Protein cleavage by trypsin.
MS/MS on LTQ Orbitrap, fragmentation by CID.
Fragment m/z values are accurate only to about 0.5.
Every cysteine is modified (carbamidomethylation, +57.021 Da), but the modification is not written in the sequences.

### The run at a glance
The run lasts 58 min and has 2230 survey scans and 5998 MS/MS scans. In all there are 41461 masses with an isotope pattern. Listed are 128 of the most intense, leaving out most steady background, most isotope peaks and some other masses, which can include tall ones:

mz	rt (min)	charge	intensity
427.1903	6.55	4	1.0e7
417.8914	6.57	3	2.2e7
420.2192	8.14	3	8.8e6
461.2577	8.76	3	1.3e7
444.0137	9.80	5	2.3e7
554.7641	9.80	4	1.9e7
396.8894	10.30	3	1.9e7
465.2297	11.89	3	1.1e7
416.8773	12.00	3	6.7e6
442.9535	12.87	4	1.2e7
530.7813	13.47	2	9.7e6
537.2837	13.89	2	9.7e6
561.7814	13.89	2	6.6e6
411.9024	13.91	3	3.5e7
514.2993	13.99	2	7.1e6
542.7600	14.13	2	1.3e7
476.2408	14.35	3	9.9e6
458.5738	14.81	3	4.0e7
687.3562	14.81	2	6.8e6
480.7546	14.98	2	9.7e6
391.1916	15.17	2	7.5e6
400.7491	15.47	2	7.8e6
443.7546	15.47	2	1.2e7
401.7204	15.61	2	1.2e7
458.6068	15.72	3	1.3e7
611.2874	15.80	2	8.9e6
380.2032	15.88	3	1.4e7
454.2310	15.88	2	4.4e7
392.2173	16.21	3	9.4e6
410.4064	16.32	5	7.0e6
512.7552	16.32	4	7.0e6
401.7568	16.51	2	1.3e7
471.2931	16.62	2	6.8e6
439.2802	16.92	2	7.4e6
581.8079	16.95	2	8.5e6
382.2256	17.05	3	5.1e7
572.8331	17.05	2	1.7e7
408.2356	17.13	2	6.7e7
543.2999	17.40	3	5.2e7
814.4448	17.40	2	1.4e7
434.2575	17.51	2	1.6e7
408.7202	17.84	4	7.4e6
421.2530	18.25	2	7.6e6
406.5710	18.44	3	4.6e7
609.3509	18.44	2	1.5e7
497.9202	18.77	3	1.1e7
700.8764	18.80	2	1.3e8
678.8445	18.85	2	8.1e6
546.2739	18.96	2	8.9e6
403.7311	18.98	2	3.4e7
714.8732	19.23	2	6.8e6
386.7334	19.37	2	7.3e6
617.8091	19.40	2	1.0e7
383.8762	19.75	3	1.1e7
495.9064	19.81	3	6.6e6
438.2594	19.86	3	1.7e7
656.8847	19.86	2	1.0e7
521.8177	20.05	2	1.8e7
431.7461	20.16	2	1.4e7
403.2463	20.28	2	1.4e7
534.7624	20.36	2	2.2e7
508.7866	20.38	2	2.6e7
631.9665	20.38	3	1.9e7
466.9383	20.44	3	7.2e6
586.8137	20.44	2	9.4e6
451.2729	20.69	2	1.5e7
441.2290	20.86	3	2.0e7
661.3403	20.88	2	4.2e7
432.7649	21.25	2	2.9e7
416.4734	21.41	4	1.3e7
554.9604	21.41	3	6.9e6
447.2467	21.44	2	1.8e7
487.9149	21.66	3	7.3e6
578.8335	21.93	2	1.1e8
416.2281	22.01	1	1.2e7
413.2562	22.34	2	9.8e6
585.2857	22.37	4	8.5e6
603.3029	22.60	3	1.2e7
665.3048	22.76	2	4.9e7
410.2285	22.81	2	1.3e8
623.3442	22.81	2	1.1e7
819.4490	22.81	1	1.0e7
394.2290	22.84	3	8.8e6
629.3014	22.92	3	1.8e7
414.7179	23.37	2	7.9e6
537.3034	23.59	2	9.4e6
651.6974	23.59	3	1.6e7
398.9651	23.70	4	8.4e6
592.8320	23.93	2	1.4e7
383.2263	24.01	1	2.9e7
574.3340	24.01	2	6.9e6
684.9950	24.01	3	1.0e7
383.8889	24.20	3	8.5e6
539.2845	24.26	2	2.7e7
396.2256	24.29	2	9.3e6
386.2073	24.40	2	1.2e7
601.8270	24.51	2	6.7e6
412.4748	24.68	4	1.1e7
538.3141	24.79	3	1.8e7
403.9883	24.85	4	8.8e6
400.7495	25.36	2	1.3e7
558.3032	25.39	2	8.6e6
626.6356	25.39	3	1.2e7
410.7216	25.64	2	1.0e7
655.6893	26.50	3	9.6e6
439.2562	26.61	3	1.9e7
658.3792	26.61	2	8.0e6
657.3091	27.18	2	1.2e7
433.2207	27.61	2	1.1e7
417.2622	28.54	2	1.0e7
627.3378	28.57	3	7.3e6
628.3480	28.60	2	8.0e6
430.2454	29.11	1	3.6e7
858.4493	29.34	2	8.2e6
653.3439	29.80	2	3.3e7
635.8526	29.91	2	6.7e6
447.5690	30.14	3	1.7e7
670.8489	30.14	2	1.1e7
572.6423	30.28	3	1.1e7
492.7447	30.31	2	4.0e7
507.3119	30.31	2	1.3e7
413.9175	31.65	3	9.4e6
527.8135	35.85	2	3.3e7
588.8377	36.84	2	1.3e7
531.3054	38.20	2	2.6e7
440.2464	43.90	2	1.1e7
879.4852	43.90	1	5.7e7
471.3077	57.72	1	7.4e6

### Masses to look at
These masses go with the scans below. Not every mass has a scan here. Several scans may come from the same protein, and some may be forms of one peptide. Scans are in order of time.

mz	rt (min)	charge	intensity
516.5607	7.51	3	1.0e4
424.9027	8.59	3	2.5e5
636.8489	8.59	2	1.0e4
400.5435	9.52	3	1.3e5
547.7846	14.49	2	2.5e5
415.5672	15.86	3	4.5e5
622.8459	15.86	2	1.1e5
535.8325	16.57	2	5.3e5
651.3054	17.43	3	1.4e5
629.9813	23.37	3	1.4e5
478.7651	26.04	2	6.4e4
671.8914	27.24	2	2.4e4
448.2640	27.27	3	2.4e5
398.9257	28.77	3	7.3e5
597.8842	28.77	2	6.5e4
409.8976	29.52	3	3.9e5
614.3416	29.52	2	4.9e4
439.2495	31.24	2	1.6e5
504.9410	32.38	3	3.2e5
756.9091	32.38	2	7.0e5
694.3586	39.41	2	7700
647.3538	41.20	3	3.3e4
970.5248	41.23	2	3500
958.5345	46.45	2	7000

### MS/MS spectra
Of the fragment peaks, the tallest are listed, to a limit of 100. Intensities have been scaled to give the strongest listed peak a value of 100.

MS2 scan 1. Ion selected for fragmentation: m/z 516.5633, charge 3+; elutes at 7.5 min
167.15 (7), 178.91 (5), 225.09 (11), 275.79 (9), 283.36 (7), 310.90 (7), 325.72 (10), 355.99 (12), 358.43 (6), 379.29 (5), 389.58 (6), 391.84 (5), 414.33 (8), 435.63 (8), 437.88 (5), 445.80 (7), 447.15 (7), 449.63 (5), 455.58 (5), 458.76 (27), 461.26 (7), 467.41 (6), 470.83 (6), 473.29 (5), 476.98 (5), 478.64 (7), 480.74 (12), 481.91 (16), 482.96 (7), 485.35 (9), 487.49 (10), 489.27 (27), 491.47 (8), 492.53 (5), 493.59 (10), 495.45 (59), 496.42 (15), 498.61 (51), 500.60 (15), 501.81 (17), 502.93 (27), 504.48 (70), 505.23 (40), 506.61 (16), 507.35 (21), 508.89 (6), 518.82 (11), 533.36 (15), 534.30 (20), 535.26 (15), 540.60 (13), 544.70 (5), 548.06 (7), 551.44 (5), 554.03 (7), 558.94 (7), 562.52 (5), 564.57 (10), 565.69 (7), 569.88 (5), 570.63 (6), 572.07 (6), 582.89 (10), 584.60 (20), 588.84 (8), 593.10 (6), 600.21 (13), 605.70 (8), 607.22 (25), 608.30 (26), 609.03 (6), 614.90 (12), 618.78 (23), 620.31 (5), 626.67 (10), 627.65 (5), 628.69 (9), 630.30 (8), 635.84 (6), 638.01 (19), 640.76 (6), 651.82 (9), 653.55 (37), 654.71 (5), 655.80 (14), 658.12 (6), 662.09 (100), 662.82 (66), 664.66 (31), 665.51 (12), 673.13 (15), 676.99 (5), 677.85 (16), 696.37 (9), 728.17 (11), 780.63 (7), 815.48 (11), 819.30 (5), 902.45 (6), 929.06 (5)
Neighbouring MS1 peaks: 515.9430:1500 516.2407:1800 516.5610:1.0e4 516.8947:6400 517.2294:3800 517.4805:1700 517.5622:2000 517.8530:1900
Marked peaks: 728.17 y5 | 815.48 y6 | 618.78 y10(2+) | 662.09 y11(2+) | 225.09 b2 | 458.76 b9-18(2+) or b12(3+)
Sequences that fit:
#1 SHSIGHNSNYM[Oxidation]ER: 60%

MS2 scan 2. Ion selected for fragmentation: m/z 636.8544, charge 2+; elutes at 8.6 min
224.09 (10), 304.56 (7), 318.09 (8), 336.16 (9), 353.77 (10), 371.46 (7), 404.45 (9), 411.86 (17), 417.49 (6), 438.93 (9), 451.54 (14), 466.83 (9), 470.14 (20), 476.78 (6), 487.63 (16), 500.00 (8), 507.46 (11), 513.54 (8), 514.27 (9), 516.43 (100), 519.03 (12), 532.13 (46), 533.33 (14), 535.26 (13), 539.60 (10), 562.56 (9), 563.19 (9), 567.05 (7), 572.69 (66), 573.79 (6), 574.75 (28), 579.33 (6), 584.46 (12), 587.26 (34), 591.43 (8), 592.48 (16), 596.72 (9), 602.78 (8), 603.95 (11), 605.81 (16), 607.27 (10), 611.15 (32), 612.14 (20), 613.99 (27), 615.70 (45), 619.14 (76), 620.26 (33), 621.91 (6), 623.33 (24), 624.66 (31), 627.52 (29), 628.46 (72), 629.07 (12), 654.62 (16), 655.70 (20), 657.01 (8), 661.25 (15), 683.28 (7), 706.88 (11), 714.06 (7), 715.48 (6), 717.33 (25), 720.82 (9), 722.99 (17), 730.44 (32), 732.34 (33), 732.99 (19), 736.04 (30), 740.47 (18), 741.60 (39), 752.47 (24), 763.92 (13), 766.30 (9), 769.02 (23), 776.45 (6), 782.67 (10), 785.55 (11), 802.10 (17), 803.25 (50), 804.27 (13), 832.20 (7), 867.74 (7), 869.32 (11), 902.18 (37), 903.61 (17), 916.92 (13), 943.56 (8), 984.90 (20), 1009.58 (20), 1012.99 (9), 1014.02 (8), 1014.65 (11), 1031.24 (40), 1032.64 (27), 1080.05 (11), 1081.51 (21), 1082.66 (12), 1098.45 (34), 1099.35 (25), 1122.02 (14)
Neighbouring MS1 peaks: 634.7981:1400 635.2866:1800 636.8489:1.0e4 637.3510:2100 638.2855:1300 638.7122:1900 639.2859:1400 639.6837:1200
Marked peaks: 532.13 y4 | 661.25 y5 | 732.34 y6 | 803.25 y7 | 902.18 y8 | 1031.24 y9 | 516.43 y9(2+) | 572.69 y10(2+) | 470.14 b4 | 869.32 b8 | 1098.45 b10 | 714.06 y6-18 | 224.09 b2-18 | 1081.51 b10-17 | 804.27 y7+i | 1082.66 b10-17+i | 1099.35 b10+i
Sequences that fit:
#1 KIEVAAEKNDR: 99%

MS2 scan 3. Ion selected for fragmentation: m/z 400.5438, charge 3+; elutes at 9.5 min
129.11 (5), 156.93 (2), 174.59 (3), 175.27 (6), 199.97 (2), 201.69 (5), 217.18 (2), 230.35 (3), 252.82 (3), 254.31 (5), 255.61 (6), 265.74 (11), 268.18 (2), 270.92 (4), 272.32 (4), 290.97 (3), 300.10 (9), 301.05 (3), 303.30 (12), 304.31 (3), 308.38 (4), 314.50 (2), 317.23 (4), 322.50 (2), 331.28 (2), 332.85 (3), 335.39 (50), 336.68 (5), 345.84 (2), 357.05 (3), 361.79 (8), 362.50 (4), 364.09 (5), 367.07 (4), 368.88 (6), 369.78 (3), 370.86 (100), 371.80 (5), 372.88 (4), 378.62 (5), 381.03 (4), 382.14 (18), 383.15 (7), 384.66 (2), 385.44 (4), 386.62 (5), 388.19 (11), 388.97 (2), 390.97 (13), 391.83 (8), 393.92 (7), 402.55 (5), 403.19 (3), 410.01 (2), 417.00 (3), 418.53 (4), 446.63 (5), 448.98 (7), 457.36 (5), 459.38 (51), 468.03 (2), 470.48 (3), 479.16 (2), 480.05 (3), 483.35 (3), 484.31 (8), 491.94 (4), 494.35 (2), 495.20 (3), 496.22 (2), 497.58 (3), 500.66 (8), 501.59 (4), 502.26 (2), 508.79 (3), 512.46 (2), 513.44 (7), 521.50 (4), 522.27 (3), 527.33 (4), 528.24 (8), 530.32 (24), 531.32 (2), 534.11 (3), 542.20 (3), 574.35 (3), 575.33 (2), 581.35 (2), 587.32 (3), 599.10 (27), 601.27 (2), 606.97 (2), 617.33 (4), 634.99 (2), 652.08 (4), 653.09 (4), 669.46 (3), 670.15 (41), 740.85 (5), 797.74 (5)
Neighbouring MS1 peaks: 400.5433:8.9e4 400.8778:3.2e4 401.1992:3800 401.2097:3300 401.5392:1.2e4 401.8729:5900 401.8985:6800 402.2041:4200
Marked peaks: 175.27 y1 | 670.15 y6 | 335.39 y6(2+) | 459.38 b5 | 530.32 b6 | 265.74 b6(2+) | 370.86 b8(2+) | 390.97 y8-18(2+) | 531.32 b6+i
Sequences that fit:
#1 SAENGAPIDAVR: 50%

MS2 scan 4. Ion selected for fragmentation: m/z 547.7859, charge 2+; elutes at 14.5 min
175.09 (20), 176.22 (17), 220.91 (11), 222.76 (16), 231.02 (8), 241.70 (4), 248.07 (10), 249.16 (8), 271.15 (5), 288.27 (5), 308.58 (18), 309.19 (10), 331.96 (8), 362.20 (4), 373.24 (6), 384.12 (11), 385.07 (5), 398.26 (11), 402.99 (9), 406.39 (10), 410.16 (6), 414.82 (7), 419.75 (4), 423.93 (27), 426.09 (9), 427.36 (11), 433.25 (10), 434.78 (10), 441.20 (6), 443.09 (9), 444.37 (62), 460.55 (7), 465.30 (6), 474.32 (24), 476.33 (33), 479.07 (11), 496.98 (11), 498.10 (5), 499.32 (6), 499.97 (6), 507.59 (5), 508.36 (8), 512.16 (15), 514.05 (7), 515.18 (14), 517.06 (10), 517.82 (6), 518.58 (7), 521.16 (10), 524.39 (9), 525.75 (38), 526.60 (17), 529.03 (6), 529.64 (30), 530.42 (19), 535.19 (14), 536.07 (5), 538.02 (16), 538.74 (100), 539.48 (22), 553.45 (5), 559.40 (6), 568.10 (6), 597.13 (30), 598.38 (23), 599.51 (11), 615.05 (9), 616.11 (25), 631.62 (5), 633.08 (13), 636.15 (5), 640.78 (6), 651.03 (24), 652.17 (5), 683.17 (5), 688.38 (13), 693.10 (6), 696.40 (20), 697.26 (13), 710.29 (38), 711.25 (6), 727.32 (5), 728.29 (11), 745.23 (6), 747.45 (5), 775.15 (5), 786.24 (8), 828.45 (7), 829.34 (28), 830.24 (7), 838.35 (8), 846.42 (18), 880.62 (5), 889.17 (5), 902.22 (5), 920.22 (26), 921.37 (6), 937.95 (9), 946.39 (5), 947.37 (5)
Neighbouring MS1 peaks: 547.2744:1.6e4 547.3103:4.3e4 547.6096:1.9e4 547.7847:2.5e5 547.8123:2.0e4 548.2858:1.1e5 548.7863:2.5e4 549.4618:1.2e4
Marked peaks: 175.09 y1 | 444.37 y3 | 616.11 y5 | 308.58 y5(2+) | 745.23 y6 | 846.42 y7 | 947.37 y8 | 474.32 y8(2+) | 479.07 b4 | 651.03 b6 | 920.22 b8 | 426.09 y3-18 | 727.32 y6-18 | 728.29 y6-17 | 829.34 y7-17 | 231.02 b2-18 | 331.96 b3-18 | 633.08 b6-18 | 220.91 a2 | 538.74 precursor-18(2+) | 652.17 b6+i | 830.24 y7-17+i | 921.37 b8+i
Sequences that fit:
#1 FTTEGDLRR: 99%

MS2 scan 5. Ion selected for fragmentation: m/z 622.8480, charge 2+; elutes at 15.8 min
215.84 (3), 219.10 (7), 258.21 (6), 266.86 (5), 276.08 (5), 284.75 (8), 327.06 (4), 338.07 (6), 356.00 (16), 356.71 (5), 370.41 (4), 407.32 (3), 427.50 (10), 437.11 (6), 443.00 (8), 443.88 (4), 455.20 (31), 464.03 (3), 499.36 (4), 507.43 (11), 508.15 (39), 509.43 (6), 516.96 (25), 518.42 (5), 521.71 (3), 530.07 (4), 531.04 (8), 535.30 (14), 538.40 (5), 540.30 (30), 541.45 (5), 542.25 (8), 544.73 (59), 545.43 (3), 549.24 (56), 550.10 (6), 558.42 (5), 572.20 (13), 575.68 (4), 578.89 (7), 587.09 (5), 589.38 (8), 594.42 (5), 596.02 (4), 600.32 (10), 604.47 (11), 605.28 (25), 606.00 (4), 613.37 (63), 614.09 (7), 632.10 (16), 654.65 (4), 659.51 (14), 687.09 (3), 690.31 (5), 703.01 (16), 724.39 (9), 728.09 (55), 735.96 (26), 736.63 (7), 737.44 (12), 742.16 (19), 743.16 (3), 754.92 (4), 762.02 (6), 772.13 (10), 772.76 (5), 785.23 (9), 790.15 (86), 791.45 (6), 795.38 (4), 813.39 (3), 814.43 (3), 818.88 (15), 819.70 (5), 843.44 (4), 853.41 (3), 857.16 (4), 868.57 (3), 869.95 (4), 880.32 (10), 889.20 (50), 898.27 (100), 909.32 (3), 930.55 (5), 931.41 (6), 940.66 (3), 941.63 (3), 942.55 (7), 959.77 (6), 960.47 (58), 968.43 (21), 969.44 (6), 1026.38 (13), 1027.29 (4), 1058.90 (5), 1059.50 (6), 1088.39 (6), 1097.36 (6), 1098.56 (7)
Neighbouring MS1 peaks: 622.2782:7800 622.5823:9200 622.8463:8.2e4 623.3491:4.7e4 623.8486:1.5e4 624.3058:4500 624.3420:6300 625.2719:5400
Marked peaks: 516.96 y5 | 632.10 y6 | 703.01 y7 | 790.15 y8 | 889.20 y9 | 960.47 y10 | 1088.39 y11 | 544.73 y11(2+) | 356.00 b4 | 455.20 b5 | 542.25 b6 | 728.09 b8 | 785.23 b9 | 898.27 b10 | 1026.38 b11 | 1097.36 b12 | 549.24 b12(2+) | 443.00 y4-17 | 772.13 y8-18 | 338.07 b4-18 | 437.11 b5-18 | 880.32 b10-18 | 1027.29 b11+i
Sequences that fit:
#1 GVKAVSADGLKAE: 99%

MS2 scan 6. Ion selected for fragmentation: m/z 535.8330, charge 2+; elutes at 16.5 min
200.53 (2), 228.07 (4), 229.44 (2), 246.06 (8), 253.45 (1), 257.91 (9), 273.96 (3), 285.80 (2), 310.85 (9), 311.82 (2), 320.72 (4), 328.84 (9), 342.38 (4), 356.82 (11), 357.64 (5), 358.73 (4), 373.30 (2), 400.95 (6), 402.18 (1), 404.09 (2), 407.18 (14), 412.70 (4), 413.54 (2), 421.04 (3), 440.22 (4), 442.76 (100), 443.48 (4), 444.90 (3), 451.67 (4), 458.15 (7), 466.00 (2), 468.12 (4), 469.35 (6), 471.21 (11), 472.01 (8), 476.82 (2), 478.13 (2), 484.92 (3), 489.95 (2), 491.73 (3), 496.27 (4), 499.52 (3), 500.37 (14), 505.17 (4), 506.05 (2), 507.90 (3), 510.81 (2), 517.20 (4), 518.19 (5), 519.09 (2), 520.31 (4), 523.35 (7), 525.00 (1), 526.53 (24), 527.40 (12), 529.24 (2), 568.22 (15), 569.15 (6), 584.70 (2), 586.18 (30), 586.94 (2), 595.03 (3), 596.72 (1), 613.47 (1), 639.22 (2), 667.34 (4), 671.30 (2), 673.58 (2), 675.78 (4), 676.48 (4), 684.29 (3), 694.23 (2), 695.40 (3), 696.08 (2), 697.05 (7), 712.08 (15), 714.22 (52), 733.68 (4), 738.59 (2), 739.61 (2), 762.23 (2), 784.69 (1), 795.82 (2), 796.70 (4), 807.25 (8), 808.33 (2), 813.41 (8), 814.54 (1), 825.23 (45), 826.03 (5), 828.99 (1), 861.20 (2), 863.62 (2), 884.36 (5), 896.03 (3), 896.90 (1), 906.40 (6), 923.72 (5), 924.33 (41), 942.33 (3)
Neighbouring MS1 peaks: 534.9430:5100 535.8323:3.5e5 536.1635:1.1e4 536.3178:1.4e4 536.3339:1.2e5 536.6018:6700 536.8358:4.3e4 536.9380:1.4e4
Marked peaks: -
Sequences that fit: not identified

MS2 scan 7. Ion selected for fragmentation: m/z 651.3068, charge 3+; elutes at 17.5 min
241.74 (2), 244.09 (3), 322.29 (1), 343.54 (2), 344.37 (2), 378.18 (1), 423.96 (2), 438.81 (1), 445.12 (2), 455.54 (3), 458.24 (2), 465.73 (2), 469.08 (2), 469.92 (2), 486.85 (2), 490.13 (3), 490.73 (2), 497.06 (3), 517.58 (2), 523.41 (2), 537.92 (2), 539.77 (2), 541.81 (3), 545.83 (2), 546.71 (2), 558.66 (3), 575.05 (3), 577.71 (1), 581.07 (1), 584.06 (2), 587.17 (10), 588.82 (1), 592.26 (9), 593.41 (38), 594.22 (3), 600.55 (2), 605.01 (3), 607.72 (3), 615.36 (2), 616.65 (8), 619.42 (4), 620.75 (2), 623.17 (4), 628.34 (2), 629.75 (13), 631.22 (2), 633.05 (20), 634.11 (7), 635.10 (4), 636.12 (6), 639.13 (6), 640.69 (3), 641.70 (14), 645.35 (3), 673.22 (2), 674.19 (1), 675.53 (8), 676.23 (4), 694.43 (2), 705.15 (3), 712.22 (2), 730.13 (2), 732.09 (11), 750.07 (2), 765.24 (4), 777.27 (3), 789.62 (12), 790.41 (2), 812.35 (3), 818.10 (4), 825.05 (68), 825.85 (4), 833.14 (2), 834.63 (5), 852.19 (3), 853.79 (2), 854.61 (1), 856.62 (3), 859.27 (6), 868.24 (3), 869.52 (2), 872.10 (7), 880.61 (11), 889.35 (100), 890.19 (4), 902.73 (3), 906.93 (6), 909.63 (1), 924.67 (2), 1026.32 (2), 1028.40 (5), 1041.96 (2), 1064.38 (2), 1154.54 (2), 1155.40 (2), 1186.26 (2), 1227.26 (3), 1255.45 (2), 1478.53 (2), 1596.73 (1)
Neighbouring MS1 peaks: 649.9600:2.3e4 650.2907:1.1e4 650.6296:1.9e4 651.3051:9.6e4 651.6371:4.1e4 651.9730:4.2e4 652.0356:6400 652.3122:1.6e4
Marked peaks: -
Sequences that fit: none found

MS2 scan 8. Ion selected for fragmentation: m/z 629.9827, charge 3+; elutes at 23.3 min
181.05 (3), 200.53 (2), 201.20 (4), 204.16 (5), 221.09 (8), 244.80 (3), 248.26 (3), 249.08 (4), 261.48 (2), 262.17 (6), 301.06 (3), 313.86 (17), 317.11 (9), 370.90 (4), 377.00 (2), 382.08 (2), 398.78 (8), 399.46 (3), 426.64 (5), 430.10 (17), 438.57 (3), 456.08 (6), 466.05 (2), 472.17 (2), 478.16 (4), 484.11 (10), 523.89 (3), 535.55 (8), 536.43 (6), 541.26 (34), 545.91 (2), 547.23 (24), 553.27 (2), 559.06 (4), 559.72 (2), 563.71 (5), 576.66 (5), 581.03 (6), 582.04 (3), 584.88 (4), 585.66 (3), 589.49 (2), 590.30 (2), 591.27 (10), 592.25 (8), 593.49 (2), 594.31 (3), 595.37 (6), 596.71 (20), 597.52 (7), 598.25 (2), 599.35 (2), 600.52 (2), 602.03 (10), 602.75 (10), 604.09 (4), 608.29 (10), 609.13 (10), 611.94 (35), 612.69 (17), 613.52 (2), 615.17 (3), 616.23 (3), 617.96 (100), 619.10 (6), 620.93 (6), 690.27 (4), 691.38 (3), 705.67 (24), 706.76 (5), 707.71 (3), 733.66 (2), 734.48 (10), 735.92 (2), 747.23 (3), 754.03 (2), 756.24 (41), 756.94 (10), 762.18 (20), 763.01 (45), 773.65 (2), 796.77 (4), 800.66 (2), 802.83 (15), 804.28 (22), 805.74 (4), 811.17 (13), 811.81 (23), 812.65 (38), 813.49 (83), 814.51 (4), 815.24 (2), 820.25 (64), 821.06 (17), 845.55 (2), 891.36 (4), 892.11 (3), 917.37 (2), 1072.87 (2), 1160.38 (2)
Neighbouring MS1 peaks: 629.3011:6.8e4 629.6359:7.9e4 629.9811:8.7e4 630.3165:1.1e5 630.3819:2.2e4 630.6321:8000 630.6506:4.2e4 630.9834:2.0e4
Marked peaks: -
Sequences that fit: unassigned

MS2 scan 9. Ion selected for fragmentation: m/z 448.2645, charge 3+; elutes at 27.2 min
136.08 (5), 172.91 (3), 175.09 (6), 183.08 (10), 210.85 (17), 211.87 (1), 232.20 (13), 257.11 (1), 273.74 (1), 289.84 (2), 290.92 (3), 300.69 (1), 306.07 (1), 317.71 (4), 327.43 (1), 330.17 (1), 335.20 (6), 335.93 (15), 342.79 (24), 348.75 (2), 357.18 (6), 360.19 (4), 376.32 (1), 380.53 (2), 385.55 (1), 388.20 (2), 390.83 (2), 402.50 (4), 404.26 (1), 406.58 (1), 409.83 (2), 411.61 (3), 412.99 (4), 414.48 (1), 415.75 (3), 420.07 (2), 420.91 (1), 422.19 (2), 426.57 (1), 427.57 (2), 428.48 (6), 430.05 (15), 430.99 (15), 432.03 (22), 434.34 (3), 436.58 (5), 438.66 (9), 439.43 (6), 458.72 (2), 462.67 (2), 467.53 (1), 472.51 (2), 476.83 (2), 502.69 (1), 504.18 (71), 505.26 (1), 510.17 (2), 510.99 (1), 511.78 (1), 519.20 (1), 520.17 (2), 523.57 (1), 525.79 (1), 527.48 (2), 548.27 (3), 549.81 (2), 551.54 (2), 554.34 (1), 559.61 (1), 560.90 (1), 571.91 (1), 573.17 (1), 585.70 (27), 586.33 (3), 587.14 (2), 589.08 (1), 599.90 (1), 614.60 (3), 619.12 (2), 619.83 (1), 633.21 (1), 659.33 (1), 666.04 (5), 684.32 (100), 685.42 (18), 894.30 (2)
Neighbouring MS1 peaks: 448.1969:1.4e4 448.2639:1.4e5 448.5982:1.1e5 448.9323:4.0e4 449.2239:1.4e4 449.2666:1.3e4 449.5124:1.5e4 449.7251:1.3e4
Marked peaks: 684.32 y7 | 342.79 y7(2+) | 504.18 y10(2+) | 585.70 y11(2+) | 614.60 y12(2+) | 172.91 b2 | 335.93 b3 | 136.08 Y immonium | 685.42 y7+i
Sequences that fit:
#1 DGYIPLPAKVAAK: 99%

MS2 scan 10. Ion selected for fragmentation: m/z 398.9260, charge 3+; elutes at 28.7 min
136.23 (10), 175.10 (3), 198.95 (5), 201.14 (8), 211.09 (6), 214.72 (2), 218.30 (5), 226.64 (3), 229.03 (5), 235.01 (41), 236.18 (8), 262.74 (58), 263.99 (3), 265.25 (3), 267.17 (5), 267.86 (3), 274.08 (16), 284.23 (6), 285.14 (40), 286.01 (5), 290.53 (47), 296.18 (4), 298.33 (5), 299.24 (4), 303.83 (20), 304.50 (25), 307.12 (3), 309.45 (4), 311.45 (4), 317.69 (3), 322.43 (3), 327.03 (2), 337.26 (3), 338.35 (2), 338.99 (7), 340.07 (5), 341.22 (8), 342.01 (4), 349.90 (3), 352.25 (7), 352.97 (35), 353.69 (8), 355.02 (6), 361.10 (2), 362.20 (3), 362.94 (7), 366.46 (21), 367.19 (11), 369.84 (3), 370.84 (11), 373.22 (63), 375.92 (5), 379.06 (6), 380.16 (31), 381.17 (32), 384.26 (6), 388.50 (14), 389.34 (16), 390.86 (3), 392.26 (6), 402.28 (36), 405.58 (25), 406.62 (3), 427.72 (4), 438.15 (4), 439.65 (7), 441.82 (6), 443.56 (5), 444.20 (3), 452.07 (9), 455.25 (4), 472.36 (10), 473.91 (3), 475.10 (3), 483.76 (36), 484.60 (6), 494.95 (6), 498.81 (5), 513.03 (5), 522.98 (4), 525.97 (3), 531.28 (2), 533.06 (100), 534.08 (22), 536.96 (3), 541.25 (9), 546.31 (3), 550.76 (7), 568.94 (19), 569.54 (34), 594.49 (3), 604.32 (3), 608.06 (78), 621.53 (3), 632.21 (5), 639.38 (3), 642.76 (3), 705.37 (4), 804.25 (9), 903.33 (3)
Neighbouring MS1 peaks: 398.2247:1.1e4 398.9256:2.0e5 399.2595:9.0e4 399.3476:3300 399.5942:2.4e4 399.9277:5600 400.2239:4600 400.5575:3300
Marked peaks: 175.10 y1 | 274.08 y2 | 373.22 y3 | 472.36 y4 | 569.54 y5 | 285.14 y5(2+) | 405.58 y7(2+) | 483.76 y9(2+) | 533.06 y10(2+) | 229.03 b2 | 367.19 b4-18 | 201.14 a2 | 353.69 b7-17(2+) or b7-18(2+)
Sequences that fit:
#1 EVGVKIPVVVR: 99%

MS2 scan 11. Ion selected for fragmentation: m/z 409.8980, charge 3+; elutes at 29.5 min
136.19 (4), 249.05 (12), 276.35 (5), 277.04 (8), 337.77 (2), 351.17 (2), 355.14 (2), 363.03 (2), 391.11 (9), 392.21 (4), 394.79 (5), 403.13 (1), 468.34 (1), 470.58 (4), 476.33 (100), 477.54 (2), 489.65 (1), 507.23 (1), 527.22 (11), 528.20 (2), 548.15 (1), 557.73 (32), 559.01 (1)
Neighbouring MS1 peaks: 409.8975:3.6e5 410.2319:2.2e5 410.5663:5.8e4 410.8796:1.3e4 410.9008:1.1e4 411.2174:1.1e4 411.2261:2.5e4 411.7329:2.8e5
Marked peaks: 394.79 y7(2+) | 476.33 y8(2+) | 557.73 y9(2+) | 277.04 b2 | 249.05 a2 | 136.19 Y immonium
Sequences that fit:
#1 LYYLRDLSGK: 99%

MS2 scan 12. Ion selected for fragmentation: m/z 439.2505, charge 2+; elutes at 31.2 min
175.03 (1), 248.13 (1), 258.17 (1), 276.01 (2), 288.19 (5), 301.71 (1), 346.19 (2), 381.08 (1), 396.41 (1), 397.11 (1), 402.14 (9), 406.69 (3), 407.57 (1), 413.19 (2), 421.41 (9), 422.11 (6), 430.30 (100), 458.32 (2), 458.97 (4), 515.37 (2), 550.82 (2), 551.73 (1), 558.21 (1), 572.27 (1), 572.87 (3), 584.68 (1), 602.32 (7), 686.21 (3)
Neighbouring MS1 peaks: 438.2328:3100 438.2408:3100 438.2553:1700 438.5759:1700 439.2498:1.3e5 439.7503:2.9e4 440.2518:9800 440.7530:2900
Marked peaks: 288.19 y2 | 402.14 y3 | 602.32 y5 | 276.01 b2 | 458.32 b4-18 | 686.21 b6-17 | 430.30 precursor-18(2+)
Sequences that fit:
#1 QFSLNLR: 90%

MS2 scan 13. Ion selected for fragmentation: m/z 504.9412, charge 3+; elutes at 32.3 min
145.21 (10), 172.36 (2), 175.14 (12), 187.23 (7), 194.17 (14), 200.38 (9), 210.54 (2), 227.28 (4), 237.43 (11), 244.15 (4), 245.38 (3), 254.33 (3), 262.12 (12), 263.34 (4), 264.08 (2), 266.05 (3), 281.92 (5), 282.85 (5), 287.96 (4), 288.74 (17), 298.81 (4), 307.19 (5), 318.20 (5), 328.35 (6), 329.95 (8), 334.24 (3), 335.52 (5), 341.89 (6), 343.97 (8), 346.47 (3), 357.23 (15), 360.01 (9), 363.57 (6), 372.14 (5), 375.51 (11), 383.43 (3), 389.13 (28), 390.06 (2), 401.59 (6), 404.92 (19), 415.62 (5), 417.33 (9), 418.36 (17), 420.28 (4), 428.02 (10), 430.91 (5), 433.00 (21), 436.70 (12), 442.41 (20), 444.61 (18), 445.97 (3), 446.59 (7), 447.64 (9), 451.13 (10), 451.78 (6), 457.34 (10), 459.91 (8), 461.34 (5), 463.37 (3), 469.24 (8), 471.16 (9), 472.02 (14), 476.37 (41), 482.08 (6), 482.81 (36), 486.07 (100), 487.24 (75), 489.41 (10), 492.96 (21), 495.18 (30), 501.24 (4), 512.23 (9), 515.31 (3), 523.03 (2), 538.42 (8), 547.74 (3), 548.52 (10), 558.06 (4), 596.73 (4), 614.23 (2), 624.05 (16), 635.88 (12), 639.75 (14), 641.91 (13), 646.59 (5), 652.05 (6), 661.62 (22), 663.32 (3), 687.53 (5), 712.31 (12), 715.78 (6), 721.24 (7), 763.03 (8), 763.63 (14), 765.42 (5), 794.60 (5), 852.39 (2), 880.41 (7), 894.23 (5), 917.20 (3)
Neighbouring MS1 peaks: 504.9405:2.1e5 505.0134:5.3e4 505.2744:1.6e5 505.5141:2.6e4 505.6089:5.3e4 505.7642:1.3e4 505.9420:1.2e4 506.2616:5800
Marked peaks: 175.14 y1 | 262.12 y2 | 461.34 y4 | 436.70 y8(2+) | 492.96 y9(2+) | 472.02 b5 | 852.39 b9 | 482.81 b10(2+)
Sequences that fit:
#1 AAEEAGIPILSAQSR: 85%
From: HPr kinase/phosphorylase (hprK, A0A2T5IMG9)

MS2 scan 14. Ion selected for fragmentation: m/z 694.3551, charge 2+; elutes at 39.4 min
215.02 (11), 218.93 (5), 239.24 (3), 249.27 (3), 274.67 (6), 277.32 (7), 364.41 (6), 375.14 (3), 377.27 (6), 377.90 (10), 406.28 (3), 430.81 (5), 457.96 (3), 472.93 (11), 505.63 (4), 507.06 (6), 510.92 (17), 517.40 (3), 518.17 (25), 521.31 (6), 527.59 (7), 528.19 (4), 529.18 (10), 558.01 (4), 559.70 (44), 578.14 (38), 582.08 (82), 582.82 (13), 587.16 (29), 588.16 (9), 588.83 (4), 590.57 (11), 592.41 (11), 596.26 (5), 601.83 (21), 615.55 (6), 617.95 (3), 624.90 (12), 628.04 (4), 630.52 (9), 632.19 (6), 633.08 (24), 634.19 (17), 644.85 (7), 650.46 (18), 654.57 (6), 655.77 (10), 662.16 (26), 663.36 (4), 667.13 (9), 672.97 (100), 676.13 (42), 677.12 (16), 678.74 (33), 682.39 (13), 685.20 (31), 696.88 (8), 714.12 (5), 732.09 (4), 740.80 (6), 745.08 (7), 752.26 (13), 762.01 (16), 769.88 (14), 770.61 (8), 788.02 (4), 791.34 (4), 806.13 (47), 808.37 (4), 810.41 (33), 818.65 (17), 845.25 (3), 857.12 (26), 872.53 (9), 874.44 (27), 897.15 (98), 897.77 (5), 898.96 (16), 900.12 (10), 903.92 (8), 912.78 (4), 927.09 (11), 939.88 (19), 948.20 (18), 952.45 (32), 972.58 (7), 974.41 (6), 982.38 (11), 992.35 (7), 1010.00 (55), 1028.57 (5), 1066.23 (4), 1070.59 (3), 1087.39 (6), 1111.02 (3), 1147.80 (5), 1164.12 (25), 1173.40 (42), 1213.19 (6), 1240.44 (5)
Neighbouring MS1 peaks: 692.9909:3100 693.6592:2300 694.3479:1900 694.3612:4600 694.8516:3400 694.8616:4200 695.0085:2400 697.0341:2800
Marked peaks: 582.08 y4 | 810.41 y6 | 897.15 y7 | 1010.00 y8 | 505.63 y8(2+) | 1173.40 y9 | 587.16 y9(2+) | 215.02 b2 | 377.90 b3 | 578.14 b5 | 806.13 b7 | 992.35 y8-18 | 472.93 b4-18 | 685.20 precursor-18(2+)
Sequences that fit:
#1 TLYLSLDPYM[Oxidation]R: 99%

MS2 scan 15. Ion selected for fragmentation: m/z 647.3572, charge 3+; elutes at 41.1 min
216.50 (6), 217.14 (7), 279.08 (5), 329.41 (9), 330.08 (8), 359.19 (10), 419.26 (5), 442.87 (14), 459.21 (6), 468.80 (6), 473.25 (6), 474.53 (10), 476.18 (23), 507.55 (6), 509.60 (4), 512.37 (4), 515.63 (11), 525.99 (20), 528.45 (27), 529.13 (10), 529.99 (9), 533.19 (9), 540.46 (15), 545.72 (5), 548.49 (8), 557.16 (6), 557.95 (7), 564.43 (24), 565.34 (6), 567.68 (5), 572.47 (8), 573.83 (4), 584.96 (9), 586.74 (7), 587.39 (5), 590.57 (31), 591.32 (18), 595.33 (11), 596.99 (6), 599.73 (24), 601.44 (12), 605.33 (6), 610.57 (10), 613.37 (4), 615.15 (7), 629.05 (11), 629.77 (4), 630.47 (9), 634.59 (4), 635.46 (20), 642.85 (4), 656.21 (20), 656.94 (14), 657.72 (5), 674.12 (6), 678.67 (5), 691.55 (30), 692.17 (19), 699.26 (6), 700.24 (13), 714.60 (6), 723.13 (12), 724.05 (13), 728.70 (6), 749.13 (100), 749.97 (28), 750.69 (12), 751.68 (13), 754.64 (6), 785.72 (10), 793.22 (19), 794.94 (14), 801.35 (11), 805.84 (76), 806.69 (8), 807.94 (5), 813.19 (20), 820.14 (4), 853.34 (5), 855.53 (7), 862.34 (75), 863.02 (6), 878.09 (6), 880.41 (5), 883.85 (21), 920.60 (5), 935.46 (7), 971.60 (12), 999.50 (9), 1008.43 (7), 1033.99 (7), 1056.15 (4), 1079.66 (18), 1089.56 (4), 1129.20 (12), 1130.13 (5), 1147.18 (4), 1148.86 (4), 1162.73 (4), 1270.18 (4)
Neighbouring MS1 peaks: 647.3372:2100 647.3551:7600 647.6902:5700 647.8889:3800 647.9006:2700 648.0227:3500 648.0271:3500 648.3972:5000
Marked peaks: 529.13 y11(2+) | 564.43 y12(2+) | 599.73 y13(2+) | 656.21 y14(2+) | 691.55 y15(2+) | 805.84 y17(2+) | 862.34 y18(2+) | 217.14 b2 | 330.08 b3 | 971.60 b10 | 883.85 b19(2+)
Sequences that fit:
#1 SELIDAIAASADIPKAAAGR: 99%

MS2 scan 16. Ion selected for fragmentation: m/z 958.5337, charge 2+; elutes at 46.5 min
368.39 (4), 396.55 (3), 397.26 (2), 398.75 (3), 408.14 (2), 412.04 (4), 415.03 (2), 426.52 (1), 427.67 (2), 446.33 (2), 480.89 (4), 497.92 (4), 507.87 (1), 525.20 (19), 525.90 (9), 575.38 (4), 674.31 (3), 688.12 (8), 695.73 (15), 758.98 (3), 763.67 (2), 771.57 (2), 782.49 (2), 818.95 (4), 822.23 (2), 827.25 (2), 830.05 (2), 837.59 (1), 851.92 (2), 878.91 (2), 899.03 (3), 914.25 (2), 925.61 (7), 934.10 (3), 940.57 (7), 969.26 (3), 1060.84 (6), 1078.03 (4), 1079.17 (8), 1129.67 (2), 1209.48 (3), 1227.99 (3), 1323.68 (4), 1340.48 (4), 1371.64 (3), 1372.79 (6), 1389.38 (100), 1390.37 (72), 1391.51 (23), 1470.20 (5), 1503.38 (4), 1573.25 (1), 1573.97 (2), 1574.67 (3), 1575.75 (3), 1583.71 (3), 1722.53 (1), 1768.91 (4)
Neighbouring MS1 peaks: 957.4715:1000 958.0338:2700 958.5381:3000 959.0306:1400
Marked peaks: -
Sequences that fit: no reliable match

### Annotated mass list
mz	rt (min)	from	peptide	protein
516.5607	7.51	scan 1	SHSIGHNSNYM[Oxidation]ER (uncertain)	-
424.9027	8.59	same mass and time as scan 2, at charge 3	KIEVAAEKNDR	-
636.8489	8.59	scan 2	KIEVAAEKNDR	-
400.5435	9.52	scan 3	SAENGAPIDAVR (only a guess)	-
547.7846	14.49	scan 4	FTTEGDLRR	-
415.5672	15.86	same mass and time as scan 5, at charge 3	GVKAVSADGLKAE	-
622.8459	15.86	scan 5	GVKAVSADGLKAE	-
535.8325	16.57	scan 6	not assigned	-
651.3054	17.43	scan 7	not assigned	-
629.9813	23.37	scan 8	not assigned	-
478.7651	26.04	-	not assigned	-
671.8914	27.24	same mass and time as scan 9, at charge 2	DGYIPLPAKVAAK	-
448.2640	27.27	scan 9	DGYIPLPAKVAAK	-
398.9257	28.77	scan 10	EVGVKIPVVVR	-
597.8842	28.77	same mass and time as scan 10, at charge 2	EVGVKIPVVVR	-
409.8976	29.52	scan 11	LYYLRDLSGK	-
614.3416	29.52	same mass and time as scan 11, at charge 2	LYYLRDLSGK	-
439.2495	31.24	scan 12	QFSLNLR	-
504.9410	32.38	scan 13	AAEEAGIPILSAQSR	hprK
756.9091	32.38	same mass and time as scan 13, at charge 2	AAEEAGIPILSAQSR	hprK
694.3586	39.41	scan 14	TLYLSLDPYM[Oxidation]R	-
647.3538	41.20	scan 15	SELIDAIAASADIPKAAAGR	-
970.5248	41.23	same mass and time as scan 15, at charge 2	SELIDAIAASADIPKAAAGR	-
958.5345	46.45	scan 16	not assigned	-